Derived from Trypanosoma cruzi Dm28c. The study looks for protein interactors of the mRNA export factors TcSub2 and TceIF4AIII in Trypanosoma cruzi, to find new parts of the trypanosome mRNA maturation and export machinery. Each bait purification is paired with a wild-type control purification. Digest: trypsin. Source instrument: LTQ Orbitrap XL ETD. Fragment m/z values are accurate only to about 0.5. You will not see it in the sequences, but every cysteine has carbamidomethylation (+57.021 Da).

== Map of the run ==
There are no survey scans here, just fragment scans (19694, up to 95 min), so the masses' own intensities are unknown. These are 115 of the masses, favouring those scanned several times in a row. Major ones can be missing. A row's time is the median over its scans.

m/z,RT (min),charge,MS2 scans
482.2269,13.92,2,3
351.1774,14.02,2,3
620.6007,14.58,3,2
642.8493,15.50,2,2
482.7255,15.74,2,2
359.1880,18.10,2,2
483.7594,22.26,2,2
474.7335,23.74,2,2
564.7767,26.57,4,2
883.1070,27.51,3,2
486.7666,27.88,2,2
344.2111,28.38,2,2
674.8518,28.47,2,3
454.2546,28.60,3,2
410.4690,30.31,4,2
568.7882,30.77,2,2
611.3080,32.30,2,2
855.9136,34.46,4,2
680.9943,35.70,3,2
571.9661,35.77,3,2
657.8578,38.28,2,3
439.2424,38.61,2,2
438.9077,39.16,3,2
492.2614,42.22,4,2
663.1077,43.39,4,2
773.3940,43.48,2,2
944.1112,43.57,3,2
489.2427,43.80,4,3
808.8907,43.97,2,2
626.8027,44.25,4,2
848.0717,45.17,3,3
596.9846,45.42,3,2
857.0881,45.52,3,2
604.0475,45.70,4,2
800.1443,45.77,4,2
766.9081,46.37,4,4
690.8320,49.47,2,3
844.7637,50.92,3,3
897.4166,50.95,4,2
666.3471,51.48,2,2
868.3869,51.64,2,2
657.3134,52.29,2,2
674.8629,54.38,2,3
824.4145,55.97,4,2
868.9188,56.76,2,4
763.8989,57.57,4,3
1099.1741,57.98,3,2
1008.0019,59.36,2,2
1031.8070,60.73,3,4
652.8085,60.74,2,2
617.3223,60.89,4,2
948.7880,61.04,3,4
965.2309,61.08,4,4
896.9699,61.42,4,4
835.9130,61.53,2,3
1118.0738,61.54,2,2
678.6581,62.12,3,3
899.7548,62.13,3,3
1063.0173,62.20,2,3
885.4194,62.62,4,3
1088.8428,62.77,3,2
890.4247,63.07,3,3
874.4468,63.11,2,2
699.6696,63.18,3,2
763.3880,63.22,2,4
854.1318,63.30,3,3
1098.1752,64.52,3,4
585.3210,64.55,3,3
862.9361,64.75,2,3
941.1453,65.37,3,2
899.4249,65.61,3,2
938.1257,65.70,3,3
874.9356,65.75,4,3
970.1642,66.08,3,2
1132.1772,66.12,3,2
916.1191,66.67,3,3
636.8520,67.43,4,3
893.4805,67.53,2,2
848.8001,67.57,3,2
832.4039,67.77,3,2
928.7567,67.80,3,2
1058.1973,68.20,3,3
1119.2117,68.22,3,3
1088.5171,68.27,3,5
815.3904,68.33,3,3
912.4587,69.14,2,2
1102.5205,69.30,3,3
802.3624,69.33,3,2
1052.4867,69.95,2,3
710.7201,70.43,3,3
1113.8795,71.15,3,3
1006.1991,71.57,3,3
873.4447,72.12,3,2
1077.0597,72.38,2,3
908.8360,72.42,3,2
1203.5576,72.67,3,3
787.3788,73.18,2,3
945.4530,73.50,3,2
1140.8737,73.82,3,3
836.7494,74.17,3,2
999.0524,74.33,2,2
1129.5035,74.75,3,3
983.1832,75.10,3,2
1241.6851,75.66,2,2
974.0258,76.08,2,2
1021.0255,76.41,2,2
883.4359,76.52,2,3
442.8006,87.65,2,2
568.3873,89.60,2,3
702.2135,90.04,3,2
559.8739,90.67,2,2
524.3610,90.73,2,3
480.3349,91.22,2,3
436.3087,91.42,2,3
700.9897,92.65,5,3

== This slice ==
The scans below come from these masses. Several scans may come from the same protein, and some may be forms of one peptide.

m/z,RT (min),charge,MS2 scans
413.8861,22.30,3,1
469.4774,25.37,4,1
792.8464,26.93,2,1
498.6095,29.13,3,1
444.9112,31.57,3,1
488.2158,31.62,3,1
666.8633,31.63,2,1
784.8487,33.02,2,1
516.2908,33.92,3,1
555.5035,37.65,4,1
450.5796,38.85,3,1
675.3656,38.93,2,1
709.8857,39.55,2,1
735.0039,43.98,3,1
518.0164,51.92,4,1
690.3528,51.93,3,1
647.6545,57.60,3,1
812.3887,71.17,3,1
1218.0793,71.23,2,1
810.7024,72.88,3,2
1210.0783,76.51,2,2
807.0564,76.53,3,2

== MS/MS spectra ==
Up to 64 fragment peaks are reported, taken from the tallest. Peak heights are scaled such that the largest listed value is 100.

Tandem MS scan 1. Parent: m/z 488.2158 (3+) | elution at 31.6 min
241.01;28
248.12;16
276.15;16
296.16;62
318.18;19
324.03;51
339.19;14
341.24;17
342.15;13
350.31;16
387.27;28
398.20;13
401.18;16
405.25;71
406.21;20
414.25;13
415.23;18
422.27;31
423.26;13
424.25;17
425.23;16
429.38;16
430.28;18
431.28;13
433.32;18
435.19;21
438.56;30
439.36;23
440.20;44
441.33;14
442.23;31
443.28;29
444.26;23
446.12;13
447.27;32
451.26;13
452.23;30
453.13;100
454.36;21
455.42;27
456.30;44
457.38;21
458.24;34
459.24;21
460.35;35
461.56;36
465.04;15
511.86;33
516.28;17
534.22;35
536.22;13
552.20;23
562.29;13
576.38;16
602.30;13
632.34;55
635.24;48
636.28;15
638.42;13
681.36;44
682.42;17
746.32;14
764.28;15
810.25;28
Annotation: 276.15 y2 +EK; 405.25 y3 +E; 534.22 y4 +E; 635.24 y5 +T; 764.28 y6 +E; 447.27 y7²⁺ +E; 350.31 b6²⁺; 552.20 b5-H2O; 406.21 y3 13C; 636.28 y5 13C
Likeliest peptide: EGVHFEETEEEK
Assignment confidence: 99%
Alternatives: -

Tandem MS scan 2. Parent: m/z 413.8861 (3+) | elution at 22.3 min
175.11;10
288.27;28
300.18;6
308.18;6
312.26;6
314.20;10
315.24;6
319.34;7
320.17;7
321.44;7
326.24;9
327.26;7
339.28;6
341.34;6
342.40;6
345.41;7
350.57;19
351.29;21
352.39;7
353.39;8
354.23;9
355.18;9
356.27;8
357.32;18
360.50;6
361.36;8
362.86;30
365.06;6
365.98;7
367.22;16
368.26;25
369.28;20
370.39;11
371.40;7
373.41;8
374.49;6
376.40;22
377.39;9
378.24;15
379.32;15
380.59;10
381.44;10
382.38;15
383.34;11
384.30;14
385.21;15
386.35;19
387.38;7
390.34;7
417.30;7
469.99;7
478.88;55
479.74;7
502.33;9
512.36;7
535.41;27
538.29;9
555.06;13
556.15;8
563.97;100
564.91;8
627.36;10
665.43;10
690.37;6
Annotation: 417.30 y3 +NRK; 288.27 y5²⁺ +SA; 690.37 y6 +D; 478.88 y8²⁺ +HE; 535.41 y9²⁺ +I; 563.97 y10²⁺ +G; 665.43 b6
Likeliest peptide: LGIHEDSANRK
Assignment confidence: 99%
Alternatives: -

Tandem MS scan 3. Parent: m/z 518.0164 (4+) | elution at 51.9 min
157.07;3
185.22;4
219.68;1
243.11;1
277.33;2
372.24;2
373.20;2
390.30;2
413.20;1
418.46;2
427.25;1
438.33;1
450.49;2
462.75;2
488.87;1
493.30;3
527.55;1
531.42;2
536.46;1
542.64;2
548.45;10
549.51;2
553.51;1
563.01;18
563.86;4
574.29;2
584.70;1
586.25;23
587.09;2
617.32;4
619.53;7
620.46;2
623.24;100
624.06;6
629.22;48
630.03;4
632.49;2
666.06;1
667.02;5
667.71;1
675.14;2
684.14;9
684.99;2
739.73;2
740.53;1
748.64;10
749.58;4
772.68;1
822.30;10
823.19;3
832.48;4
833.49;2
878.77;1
Annotation: 277.33 y4²⁺; 563.01 y9²⁺; 619.53 y10²⁺ +I; 684.14 y11²⁺ +E; 748.64 y12²⁺ +E; 822.30 y13²⁺ +F; 548.45 y13³⁺; 586.25 y14³⁺ +L; 629.22 y15³⁺ +E; 667.02 y16³⁺ +L; 185.22 b2 +AL; 832.48 b7; 623.24 y15-H2O³⁺; 157.07 a2; 833.49 b7 13C
Likeliest peptide: ALELFEEIAENKEDYKK
Assignment confidence: 99%
Alternatives: -

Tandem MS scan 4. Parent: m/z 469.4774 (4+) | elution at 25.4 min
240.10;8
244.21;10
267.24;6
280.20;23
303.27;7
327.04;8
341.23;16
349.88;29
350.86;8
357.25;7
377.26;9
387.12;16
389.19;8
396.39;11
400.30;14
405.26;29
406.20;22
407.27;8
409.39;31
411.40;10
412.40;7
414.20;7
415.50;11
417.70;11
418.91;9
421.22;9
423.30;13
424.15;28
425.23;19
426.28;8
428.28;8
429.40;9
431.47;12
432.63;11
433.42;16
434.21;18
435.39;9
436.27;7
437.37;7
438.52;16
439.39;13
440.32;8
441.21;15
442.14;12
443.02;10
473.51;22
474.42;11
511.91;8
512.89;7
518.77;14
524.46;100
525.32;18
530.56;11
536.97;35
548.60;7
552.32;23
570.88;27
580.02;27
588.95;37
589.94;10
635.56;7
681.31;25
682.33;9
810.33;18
Annotation: 303.27 y2 +QR; 431.47 y3 +K; 409.39 y6²⁺ +EEK; 524.46 y8²⁺ +TE; 588.95 y9²⁺ +E; 423.30 b4; 414.20 y3-NH3; 681.31 b6-H2O; 682.33 b6-H2O 13C
Likeliest peptide: EGVHFEETEEEKKQR
Assignment confidence: 99%
Alternatives: -

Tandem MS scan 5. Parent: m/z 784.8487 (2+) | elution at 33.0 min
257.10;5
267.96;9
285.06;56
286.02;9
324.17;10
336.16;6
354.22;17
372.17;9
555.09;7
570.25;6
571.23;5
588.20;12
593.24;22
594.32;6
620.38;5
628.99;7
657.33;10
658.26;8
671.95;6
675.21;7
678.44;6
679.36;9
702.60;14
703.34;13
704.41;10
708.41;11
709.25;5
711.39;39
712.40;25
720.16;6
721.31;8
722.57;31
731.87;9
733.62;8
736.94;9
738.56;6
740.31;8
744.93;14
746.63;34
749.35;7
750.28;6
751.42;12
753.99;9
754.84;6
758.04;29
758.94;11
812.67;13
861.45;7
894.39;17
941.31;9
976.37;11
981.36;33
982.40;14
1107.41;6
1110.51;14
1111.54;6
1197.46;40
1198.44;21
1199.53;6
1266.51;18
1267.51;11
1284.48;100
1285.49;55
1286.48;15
Annotation: 593.24 y5; 708.41 y6 +D; 894.39 y8 +GE; 981.36 y9 +S; 1110.51 y10 +E; 1197.46 y11 +S; 1284.48 y12 +S; 711.39 y13²⁺ +H; 285.06 b2 +FH; 372.17 b3 +S; 588.20 b5 +SE; 675.21 b6 +S; 861.45 b8 +GE; 976.37 b9 +D; 1107.41 b10 +M; 1266.51 y12-H2O; 354.22 b3-H2O; 570.25 b5-H2O; 657.33 b6-H2O; 257.10 a2; 594.32 y5 13C; 709.25 y6 13C; 982.40 y9 13C; 1111.54 y10 13C; 1198.44 y11 13C; 1285.49 y12 13C
Likeliest peptide: FHSSESGEDMTTLK
Assignment confidence: 99%
Alternatives: -

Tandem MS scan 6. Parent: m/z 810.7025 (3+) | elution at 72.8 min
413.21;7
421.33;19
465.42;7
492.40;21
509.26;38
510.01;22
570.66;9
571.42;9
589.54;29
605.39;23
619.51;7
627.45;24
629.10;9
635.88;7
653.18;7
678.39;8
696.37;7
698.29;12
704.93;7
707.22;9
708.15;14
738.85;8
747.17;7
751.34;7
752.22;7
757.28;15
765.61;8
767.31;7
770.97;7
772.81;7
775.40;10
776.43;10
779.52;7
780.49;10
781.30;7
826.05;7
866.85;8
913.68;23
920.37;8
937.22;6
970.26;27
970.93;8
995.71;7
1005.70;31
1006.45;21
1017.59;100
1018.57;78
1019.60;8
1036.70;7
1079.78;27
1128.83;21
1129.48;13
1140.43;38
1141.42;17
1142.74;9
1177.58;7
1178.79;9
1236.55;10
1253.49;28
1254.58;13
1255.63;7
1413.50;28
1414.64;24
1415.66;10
Annotation: 421.33 y3 +FVR; 492.40 y4 +A; 605.39 y5 +L; 920.37 y7 +EW; 1017.59 y8 +P; 509.26 y8²⁺; 1177.58 y9 +C; 589.54 y9²⁺; 1140.43 b9; 570.66 b9²⁺; 1253.49 b10 +L; 627.45 b10²⁺; 1413.50 b11 +C; 707.22 b11²⁺; 913.68 b14²⁺ +PEW; 970.26 b15²⁺ +L; 1005.70 b16²⁺ +A; 1128.83 b18²⁺ +FV; 698.29 b11-H2O²⁺; 1018.57 y8 13C; 1141.42 b9 13C; 1254.58 b10 13C; 1414.64 b11 13C
Likeliest peptide: VFIM[+15.9949]DNCEDLCPEWLAFVR
Assignment confidence: 90%
Alternatives: -

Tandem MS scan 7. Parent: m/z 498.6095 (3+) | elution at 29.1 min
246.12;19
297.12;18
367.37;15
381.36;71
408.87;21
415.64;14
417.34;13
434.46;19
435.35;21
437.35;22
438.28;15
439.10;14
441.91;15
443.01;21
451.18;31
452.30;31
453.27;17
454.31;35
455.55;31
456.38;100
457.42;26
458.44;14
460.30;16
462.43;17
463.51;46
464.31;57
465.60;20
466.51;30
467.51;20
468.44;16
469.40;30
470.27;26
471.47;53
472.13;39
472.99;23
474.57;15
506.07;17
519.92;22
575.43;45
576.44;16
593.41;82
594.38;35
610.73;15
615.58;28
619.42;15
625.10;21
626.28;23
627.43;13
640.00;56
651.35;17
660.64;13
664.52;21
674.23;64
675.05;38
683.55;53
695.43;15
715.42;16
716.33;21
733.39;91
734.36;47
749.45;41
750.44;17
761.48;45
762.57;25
Annotation: 246.12 y2 +VK; 456.38 y4 +PI; 593.41 y5 +H; 664.52 y6 +A; 761.48 y7 +P; 381.36 y7²⁺; 683.55 y12²⁺; 619.42 b5; 733.39 b6 +N; 367.37 b6²⁺; 415.64 b7²⁺ +P; 451.18 b8²⁺ +A; 519.92 b9²⁺ +H; 625.10 b11²⁺ +PI; 575.43 y5-H2O; 457.42 y4 13C; 576.44 y5-H2O 13C; 594.38 y5 13C; 734.36 b6 13C; 762.57 y7 13C
Likeliest peptide: KTM[+15.9949]EINPAHPIVK
Assignment confidence: 99%
Alternatives: -

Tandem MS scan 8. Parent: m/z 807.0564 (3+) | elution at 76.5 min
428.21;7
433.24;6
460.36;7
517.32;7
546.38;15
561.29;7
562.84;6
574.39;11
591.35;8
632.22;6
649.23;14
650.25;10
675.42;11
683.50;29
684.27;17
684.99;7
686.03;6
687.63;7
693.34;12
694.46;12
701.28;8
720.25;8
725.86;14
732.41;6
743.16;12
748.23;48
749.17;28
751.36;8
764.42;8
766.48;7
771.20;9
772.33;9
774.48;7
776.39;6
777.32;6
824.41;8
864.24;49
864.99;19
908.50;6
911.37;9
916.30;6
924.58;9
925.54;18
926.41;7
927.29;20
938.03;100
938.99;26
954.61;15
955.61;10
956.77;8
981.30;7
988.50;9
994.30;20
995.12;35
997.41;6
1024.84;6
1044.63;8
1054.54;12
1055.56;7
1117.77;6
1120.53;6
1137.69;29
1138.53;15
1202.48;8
Annotation: 649.23 y5; 911.37 y7 +YV; 683.50 y11²⁺; 864.24 y14²⁺ +MTE; 994.30 y16²⁺ +LF; 433.24 b4; 546.38 b5 +L; 693.34 b6 +F; 824.41 b7 +M; 925.54 b8 +T; 1054.54 b9 +E; 675.42 b6-H2O; 748.23 y6 or y12²⁺; 926.41 b8 13C; 1055.56 b9 13C
Likeliest peptide: GFEVLFMTEPIDEYVM[+15.9949]QQVK
Assignment confidence: 90%
Alternatives: -

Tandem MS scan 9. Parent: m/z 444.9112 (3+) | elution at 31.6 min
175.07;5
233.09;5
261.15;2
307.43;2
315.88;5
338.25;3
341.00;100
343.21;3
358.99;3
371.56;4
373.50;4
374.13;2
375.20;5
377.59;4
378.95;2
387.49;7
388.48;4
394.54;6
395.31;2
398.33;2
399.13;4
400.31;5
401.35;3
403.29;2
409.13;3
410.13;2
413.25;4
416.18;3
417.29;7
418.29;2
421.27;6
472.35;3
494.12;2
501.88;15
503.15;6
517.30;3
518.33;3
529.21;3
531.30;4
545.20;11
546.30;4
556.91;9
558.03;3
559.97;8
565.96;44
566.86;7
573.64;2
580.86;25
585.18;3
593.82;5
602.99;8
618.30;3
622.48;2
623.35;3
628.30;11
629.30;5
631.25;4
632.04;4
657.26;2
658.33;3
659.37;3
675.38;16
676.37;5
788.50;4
Annotation: 375.20 y3 +VEK; 618.30 y5 +DK; 675.38 y6 +G; 788.50 y7 +L; 501.88 y9²⁺ +DV; 565.96 y10²⁺ +K; 545.20 b5; 556.91 y10-H2O²⁺; 175.07 a2; 546.30 b5 13C; 676.37 y6 13C
Likeliest peptide: AMKDVLGDKVEK
Assignment confidence: 99%
Alternatives: -

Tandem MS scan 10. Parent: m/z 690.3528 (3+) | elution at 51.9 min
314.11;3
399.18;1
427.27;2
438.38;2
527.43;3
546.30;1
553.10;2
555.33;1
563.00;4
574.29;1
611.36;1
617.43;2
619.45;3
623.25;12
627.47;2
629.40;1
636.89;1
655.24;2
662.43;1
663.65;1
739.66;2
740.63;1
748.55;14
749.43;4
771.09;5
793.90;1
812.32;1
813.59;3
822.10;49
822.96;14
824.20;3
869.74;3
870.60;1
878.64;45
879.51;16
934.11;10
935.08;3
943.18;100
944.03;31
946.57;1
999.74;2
Same neutral mass as scan 3, at another charge and at about the same time. The peaks in common include that scan's y9²⁺, y10²⁺, y12²⁺ and y13²⁺.
Annotation: 527.43 y8²⁺; 563.00 y9²⁺ +A; 619.45 y10²⁺ +I; 748.55 y12²⁺ +EE; 822.10 y13²⁺ +F; 878.64 y14²⁺ +L; 943.18 y15²⁺ +E; 314.11 b3 +ALE; 934.11 y15-H2O²⁺; 623.25 y15-H2O³⁺
Likeliest peptide: ALELFEEIAENKEDYKK
Assignment confidence: 99%
Alternatives: -

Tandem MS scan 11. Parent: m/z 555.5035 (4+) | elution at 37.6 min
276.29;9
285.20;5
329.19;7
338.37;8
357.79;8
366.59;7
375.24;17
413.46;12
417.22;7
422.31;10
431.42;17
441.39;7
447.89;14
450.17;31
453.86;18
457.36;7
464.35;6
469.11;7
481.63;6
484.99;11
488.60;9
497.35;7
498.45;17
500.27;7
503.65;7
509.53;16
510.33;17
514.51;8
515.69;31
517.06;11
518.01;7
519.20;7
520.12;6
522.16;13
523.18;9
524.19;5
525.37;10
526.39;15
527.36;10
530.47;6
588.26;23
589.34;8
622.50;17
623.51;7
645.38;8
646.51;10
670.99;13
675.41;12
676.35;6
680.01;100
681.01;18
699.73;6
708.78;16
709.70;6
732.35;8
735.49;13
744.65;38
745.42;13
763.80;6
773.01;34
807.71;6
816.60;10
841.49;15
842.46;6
Compared with scan 5, this peptide measures about 650.30 Da heavier. The peaks in common include scan 5's b2, b5 and b6.
Annotation: 276.29 y2 +TR; 375.24 y3 +V; 498.45 y8²⁺; 622.50 y10²⁺ +M[+15.9949]T; 680.01 y11²⁺ +D; 453.86 y11³⁺; 744.65 y12²⁺ +E; 773.01 y13²⁺ +G; 515.69 y13³⁺; 816.60 y14²⁺ +S; 285.20 b2 +FH; 588.26 b5 +SSE; 675.41 b6 +S; 338.37 b6²⁺; 732.35 b7 +G; 431.42 b8²⁺ +E; 488.60 b9²⁺ +D; 841.49 b15²⁺; 589.34 b5 13C; 676.35 b6 13C
Likeliest peptide: FHSSESGEDM[+15.9949]TTLKDYVTR
Assignment confidence: 99%
Alternatives: -

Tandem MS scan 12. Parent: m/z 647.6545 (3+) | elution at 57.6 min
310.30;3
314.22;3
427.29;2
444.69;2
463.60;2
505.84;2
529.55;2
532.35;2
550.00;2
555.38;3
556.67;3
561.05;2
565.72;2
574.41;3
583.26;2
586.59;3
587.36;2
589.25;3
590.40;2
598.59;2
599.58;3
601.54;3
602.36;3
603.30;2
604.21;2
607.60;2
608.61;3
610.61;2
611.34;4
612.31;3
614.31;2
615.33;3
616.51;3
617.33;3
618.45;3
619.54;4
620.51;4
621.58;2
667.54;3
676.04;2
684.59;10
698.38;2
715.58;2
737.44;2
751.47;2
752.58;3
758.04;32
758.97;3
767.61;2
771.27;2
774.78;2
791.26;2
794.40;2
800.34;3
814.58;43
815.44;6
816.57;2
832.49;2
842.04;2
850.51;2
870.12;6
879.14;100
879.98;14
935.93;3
Relative to scan 3, the neutral mass is about 128.09 Da lighter. Shifted by that mass, divided by the ion's charge: that scan's y10²⁺ to 555.38 (y9²⁺ here), y12²⁺ to 684.59 (y11²⁺ here), y13²⁺ to 758.04 (y12²⁺ here).
Annotation: 310.30 y2 +YK; 555.38 y9²⁺; 684.59 y11²⁺ +EE; 758.04 y12²⁺ +F; 814.58 y13²⁺ +L; 879.14 y14²⁺ +E; 314.22 b3 +ALE; 574.41 b5 +LF
Likeliest peptide: ALELFEEIAENKEDYK
Assignment confidence: 99%
Alternatives: -

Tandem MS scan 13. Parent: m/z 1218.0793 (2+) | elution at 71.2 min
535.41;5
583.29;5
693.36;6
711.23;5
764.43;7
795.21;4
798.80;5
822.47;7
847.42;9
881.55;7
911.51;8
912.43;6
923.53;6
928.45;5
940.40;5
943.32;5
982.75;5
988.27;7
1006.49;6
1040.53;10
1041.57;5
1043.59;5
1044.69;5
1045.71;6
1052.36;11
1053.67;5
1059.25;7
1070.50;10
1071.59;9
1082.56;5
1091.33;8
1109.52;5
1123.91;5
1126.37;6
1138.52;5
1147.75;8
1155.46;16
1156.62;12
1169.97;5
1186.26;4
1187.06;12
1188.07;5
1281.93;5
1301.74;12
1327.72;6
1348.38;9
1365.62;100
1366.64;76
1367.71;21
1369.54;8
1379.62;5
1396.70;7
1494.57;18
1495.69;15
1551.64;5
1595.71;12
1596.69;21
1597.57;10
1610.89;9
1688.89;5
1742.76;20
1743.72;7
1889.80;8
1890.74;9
Compared with scan 8, this peptide measures about 16.00 Da heavier. Recurring here: that scan's b6 and y7. Moved by the same mass: that scan's b9 to 1070.50.
Annotation: 911.51 y7; 1040.53 y8 +E; 1155.46 y9 +D; 1365.62 y11 +PI; 1494.57 y12 +E; 1595.71 y13 +T; 1742.76 y14 +M[+15.9949]; 1889.80 y15 +F; 693.36 b6; 1070.50 b9 +M[+15.9949]TE; 1138.52 y9-NH3; 822.47 b7-H2O; 923.53 b8-H2O; 1052.36 b9-H2O; 1041.57 y8 13C; 1156.62 y9 13C; 1366.64 y11 13C; 1495.69 y12 13C; 1743.72 y14 13C; 1890.74 y15 13C
Likeliest peptide: GFEVLFM[+15.9949]TEPIDEYVM[+15.9949]QQVK
Assignment confidence: 90%
Alternatives: -

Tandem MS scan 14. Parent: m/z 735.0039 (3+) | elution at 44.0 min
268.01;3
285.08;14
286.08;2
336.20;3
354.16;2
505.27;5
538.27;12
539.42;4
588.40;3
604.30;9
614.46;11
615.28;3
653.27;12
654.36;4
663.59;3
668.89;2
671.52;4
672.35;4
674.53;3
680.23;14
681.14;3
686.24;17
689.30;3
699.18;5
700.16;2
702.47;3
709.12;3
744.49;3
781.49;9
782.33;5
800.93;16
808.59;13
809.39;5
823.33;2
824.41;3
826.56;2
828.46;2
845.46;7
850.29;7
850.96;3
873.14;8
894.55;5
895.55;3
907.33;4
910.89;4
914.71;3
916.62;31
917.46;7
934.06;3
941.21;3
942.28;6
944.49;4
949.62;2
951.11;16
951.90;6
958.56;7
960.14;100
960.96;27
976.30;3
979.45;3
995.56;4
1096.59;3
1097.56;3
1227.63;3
Compared with scan 11, the neutral mass is about 16.00 Da lighter. Recurring here: scan 11's b2. Shifted by that mass, divided by the ion's charge: that scan's y10²⁺ to 614.46, y14²⁺ to 808.59.
Annotation: 538.27 y4; 653.27 y5 +D; 781.49 y6 +K; 894.55 y7 +L; 995.56 y8 +T; 1096.59 y9 +T; 1227.63 y10 +M; 614.46 y10²⁺; 808.59 y14²⁺; 873.14 y15²⁺ +E; 916.62 y16²⁺ +S; 960.14 y17²⁺ +S; 686.24 y18³⁺ +H; 285.08 b2 +FH; 976.30 b9; 951.11 y17-H2O²⁺; 354.16 b3-H2O; 539.42 y4 13C; 654.36 y5 13C; 782.33 y6 13C; 895.55 y7 13C
Likeliest peptide: FHSSESGEDMTTLKDYVTR
Assignment confidence: 99%
Alternatives: -

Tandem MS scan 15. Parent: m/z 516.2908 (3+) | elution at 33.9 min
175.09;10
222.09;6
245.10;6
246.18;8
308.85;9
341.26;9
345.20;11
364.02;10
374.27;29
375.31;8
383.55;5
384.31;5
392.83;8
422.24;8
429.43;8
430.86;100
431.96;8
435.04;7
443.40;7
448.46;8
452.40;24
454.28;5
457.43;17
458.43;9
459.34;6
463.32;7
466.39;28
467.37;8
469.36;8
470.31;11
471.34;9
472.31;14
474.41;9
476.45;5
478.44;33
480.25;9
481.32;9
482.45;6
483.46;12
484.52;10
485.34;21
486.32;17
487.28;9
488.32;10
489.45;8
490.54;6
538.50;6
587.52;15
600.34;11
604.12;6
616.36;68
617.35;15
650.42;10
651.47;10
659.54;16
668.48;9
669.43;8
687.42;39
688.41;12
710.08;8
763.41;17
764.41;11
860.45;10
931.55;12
Annotation: 175.09 y1 +R; 246.18 y2 +A; 374.27 y3 +Q; 616.36 y5 +IE; 308.85 y5²⁺; 763.41 y6 +F; 860.45 y7 +P; 430.86 y7²⁺; 474.41 y8²⁺ +S; 710.08 y12²⁺; 600.34 b5; 687.42 b6 +S; 392.83 b7²⁺ +P; 931.55 b8 +F; 466.39 b8²⁺; 587.52 b10²⁺ +IE; 457.43 b8-H2O²⁺; 375.31 y3 13C; 617.35 y5 13C; 688.41 b6 13C
Likeliest peptide: KKLETSPFIEQAR
Assignment confidence: 99%
Alternatives: -

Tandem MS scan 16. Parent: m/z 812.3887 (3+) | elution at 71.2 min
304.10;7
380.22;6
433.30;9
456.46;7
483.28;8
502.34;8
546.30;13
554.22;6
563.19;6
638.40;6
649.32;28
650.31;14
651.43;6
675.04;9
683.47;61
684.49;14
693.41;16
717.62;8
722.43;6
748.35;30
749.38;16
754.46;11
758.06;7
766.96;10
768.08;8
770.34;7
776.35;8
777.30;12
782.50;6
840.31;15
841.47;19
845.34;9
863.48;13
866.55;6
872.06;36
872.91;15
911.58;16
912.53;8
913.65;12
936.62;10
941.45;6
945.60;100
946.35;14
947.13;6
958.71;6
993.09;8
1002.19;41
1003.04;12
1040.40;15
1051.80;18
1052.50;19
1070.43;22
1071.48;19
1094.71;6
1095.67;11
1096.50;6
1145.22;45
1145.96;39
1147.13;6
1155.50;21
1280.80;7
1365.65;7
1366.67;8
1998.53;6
Same neutral mass as scan 13, at another charge and at about the same time. Shared peaks include scan 13's b6, b9, y7, y8, y9 and y11.
Annotation: 502.34 y4; 649.32 y5 +M[+15.9949]; 748.35 y6 +V; 911.58 y7 +Y; 456.46 y7²⁺; 1040.40 y8 +E; 1155.50 y9 +D; 1365.65 y11 +PI; 683.47 y11²⁺; 872.06 y14²⁺ +M[+15.9949]TE; 945.60 y15²⁺ +F; 1002.19 y16²⁺ +L; 1051.80 y17²⁺ +V; 433.30 b4; 546.30 b5 +L; 693.41 b6 +F; 840.31 b7 +M[+15.9949]; 941.45 b8 +T; 1070.43 b9 +E; 1095.67 b18²⁺; 1145.22 b19²⁺ +V; 936.62 y15-H2O²⁺; 993.09 y16-H2O²⁺; 1052.50 b9-H2O; 650.31 y5 13C; 749.38 y6 13C; 912.53 y7 13C
Likeliest peptide: GFEVLFM[+15.9949]TEPIDEYVM[+15.9949]QQVK
Assignment confidence: 99%
Alternatives: -

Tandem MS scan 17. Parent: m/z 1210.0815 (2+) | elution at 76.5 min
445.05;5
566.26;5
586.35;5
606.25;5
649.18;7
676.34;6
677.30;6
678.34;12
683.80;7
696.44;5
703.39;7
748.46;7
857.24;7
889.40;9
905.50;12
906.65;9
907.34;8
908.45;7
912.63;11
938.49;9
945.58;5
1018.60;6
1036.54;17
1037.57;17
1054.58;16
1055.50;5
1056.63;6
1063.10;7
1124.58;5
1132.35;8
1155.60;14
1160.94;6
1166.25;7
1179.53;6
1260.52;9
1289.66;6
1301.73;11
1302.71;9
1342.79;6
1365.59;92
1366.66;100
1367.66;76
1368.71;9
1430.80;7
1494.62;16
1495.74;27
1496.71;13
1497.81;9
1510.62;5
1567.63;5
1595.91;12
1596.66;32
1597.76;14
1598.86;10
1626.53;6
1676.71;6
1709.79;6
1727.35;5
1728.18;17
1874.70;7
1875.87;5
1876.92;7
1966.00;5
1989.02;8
Compared with scan 13, this peptide measures about 16.00 Da lighter. Shared peaks include that scan's y9, y11, y12 and y13. Shifted by that mass: scan 13's b9 to 1054.58.
Annotation: 748.46 y6; 1155.60 y9 +DEY; 1365.59 y11 +PI; 1494.62 y12 +E; 1595.91 y13 +T; 1054.58 b9; 1709.79 y14-NH3; 907.34 b8-H2O; 1036.54 b9-H2O; 1037.57 b9-NH3; 1055.50 b9 13C
Likeliest peptide: GFEVLFMTEPIDEYVM[+15.9949]QQVK
Assignment confidence: 90%
Alternatives: -

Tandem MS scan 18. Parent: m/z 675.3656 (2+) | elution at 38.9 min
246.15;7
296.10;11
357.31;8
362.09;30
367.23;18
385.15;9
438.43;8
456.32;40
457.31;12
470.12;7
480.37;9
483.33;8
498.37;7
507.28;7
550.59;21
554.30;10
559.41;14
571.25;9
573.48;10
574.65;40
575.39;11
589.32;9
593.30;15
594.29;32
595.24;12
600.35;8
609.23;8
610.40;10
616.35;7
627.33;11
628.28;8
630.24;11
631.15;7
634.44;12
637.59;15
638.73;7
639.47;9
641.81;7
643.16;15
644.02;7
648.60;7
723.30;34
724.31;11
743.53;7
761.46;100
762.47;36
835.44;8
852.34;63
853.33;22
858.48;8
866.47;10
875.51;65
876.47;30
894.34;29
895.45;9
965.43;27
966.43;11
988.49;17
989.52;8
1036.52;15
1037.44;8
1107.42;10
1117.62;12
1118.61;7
Against scan 7, the neutral mass is about 144.09 Da lighter. Shared peaks include that scan's y2, y4, y5 and y7. Moved by the same mass: that scan's b6 to 589.32 (b5 here).
Annotation: 246.15 y2 +VK; 456.32 y4 +PI; 593.30 y5 +H; 761.46 y7 +PA; 875.51 y8 +N; 988.49 y9 +I; 1117.62 y10 +E; 559.41 y10²⁺; 362.09 b3 +TME; 589.32 b5 +IN; 894.34 b8 +PAH; 575.39 y5-H2O; 858.48 y8-NH3; 571.25 b5-H2O; 457.31 y4 13C; 762.47 y7 13C; 876.47 y8 13C; 895.45 b8 13C; 989.52 y9 13C; 1118.61 y10 13C
Likeliest peptide: TMEINPAHPIVK
Assignment confidence: 99%
Alternatives: -

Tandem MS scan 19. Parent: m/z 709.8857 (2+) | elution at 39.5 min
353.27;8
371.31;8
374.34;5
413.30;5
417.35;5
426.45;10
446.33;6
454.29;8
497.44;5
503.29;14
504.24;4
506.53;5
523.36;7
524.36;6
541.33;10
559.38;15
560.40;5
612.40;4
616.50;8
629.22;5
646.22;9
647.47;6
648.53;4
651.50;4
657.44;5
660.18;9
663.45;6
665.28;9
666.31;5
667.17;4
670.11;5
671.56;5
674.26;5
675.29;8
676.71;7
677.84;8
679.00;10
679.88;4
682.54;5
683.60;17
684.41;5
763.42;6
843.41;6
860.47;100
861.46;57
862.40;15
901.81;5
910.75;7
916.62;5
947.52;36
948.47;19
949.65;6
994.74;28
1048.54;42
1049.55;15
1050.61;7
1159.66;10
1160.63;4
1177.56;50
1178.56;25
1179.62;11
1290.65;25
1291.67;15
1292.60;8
Compared with scan 15, this peptide measures about 128.09 Da lighter. Shared peaks include that scan's y3, y5, y6 and y7. Moved by the same mass: scan 15's b6 to 559.38 (b5 here).
Annotation: 374.34 y3 +QAR; 503.29 y4 +E; 616.50 y5 +I; 763.42 y6 +F; 860.47 y7 +P; 947.52 y8 +S; 1048.54 y9 +T; 1177.56 y10 +E; 1290.65 y11 +L; 371.31 b3 +KLE; 559.38 b5 +TS; 916.62 b8 +PFI; 843.41 y7-NH3; 1159.66 y10-H2O; 353.27 b3-H2O; 454.29 b4-H2O; 541.33 b5-H2O; 504.24 y4 13C; 560.40 b5 13C; 861.46 y7 13C; 948.47 y8 13C; 1049.55 y9 13C; 1178.56 y10 13C; 1291.67 y11 13C
Likeliest peptide: KLETSPFIEQAR
Assignment confidence: 99%
Alternatives: -

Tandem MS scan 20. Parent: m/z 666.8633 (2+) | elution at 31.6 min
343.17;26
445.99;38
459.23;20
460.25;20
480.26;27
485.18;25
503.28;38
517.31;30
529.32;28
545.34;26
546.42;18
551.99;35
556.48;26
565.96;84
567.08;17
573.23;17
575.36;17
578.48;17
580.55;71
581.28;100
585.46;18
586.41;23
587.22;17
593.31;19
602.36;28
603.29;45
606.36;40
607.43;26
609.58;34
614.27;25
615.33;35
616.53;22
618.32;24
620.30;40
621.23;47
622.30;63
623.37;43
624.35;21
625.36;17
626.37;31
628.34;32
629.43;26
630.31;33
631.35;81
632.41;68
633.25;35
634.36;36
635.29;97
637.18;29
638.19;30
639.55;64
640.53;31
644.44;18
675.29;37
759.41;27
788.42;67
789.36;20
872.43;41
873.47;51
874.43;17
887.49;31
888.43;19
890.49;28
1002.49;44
Same neutral mass as scan 9, at another charge and at about the same time. The peaks in common include that scan's b5, y5, y6, y7 and y10²⁺.
Annotation: 503.28 y4; 618.32 y5 +D; 675.29 y6 +G; 788.42 y7 +L; 887.49 y8 +V; 1002.49 y9 +D; 565.96 y10²⁺ +K; 631.35 y11²⁺ +M; 545.34 b5; 517.31 a5; 789.36 y7 13C; 888.43 y8 13C
Likeliest peptide: AMKDVLGDKVEK
Assignment confidence: 99%
Alternatives: -

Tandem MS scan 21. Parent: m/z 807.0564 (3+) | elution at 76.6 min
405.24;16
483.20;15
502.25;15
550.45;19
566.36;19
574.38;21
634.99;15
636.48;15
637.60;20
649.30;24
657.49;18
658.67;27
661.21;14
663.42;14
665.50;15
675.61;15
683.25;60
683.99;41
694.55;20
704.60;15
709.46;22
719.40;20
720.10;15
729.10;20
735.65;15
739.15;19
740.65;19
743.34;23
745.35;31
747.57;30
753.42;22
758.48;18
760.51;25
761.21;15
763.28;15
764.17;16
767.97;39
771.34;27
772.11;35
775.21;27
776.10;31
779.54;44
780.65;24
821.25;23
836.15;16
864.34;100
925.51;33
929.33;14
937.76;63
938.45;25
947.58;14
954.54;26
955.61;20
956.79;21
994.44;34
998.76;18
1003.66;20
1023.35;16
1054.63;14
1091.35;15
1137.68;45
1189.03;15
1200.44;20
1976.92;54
Same precursor as scan 8 and at about the same time. Recurring here: scan 8's b8, b9, y5, y11²⁺, y14²⁺ and y16²⁺.
Annotation: 502.25 y4; 649.30 y5 +M[+15.9949]; 634.99 y10²⁺; 683.25 y11²⁺ +P; 864.34 y14²⁺ +MTE; 937.76 y15²⁺ +F; 994.44 y16²⁺ +L; 925.51 b8; 1054.63 b9 +E; 405.24 a4; 1023.35 b17²⁺ or y8-NH3
Likeliest peptide: GFEVLFMTEPIDEYVM[+15.9949]QQVK
Assignment confidence: 90%
Alternatives: -

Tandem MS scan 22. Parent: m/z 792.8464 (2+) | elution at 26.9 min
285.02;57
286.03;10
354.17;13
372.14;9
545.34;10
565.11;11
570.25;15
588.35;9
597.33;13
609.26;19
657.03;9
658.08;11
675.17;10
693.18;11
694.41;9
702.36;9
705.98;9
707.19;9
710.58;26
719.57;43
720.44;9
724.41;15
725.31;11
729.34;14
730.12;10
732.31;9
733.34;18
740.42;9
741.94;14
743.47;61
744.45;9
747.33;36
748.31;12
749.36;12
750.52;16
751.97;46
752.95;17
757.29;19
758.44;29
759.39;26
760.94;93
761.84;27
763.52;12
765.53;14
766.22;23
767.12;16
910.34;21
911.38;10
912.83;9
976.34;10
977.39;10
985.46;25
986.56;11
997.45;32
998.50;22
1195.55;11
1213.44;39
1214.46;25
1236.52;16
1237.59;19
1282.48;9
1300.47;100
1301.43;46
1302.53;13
Compared with scan 5, this peptide measures about 16.00 Da heavier. Recurring here: that scan's b2, b3, b6 and b9. Shifted by that mass: scan 5's y5 to 609.26, y6 to 724.41, y8 to 910.34, y9 to 997.45, y11 to 1213.44.
Annotation: 609.26 y5; 724.41 y6 +D; 910.34 y8 +GE; 997.45 y9 +S; 1213.44 y11 +SE; 1300.47 y12 +S; 285.02 b2 +FH; 372.14 b3 +S; 675.17 b6 +SES; 732.31 b7 +G; 976.34 b9 +ED; 1282.48 y12-H2O; 354.17 b3-H2O; 570.25 b5-H2O; 719.57 y13²⁺ or b13²⁺; 911.38 y8 13C; 998.50 y9 13C; 1214.46 y11 13C; 1301.43 y12 13C
Likeliest peptide: FHSSESGEDM[+15.9949]TTLK
Assignment confidence: 99%
Alternatives: -

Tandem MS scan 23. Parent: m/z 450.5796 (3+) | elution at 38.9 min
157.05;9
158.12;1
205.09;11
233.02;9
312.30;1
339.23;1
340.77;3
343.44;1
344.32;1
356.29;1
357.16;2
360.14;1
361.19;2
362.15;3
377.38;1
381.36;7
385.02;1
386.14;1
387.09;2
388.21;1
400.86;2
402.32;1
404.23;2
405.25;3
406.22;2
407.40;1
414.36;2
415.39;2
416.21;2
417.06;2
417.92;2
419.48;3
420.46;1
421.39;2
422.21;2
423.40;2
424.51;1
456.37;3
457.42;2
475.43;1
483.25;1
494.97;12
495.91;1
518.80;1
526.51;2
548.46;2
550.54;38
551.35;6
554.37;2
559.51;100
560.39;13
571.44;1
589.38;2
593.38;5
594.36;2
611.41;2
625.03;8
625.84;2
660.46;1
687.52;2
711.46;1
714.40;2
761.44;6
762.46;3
The same neutral mass as scan 18, in a different charge state and at about the same time. Recurring here: scan 18's b3, y4, y5, y7 and y10²⁺.
Annotation: 456.37 y4; 593.38 y5 +H; 761.44 y7 +PA; 381.36 y7²⁺; 494.97 y9²⁺ +IN; 559.51 y10²⁺ +E; 625.03 y11²⁺ +M; 233.02 b2 +TM; 362.15 b3 +E; 550.54 y10-H2O²⁺; 205.09 a2; 594.36 y5 13C; 762.46 y7 13C
Likeliest peptide: TMEINPAHPIVK
Assignment confidence: 99%
Alternatives: -

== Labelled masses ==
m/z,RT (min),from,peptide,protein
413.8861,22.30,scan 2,LGIHEDSANRK,Heat shock-like 85 kDa protein (P06660)
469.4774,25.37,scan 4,EGVHFEETEEEKKQR,Heat shock-like 85 kDa protein (P06660)
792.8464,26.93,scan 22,FHSSESGEDM[+15.9949]TTLK,Heat shock-like 85 kDa protein (P06660)
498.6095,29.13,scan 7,KTM[+15.9949]EINPAHPIVK,Heat shock-like 85 kDa protein (P06660)
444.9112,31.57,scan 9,AMKDVLGDKVEK,Heat shock-like 85 kDa protein (P06660)
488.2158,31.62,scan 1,EGVHFEETEEEK,Heat shock-like 85 kDa protein (P06660)
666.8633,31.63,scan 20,AMKDVLGDKVEK,Heat shock-like 85 kDa protein (P06660)
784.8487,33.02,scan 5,FHSSESGEDMTTLK,Heat shock-like 85 kDa protein (P06660)
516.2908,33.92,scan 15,KKLETSPFIEQAR,Heat shock-like 85 kDa protein (P06660)
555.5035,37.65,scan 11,FHSSESGEDM[+15.9949]TTLKDYVTR,Heat shock-like 85 kDa protein (P06660)
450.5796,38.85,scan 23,TMEINPAHPIVK,Heat shock-like 85 kDa protein (P06660)
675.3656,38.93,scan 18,TMEINPAHPIVK,Heat shock-like 85 kDa protein (P06660)
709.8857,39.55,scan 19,KLETSPFIEQAR,Heat shock-like 85 kDa protein (P06660)
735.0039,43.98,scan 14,FHSSESGEDMTTLKDYVTR,Heat shock-like 85 kDa protein (P06660)
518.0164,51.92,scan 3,ALELFEEIAENKEDYKK,Heat shock-like 85 kDa protein (P06660)
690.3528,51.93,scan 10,ALELFEEIAENKEDYKK,Heat shock-like 85 kDa protein (P06660)
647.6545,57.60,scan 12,ALELFEEIAENKEDYK,Heat shock-like 85 kDa protein (P06660)
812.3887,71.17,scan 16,GFEVLFM[+15.9949]TEPIDEYVM[+15.9949]QQVK,Heat shock-like 85 kDa protein (P06660)
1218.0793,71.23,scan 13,GFEVLFM[+15.9949]TEPIDEYVM[+15.9949]QQVK,Heat shock-like 85 kDa protein (P06660)
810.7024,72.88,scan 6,VFIM[+15.9949]DNCEDLCPEWLAFVR,Heat shock-like 85 kDa protein (P06660)
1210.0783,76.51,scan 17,GFEVLFMTEPIDEYVM[+15.9949]QQVK,Heat shock-like 85 kDa protein (P06660)
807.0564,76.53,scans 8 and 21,GFEVLFMTEPIDEYVM[+15.9949]QQVK,Heat shock-like 85 kDa protein (P06660)

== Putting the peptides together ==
- Scans 1, 2, 3, 4, 5, 6, 7, 8, 9, 10, 11, 12, 13, 14, 15, 16, 17, 18, 19, 20, 21, 22 and 23: 14 peptides of Heat shock-like 85 kDa protein (P06660). These scans cover residues 343-361, 395-411, 422-432, 440-458, 475-487, 490-509, 522-536, 549-560 and 607-619 of its 704 residues.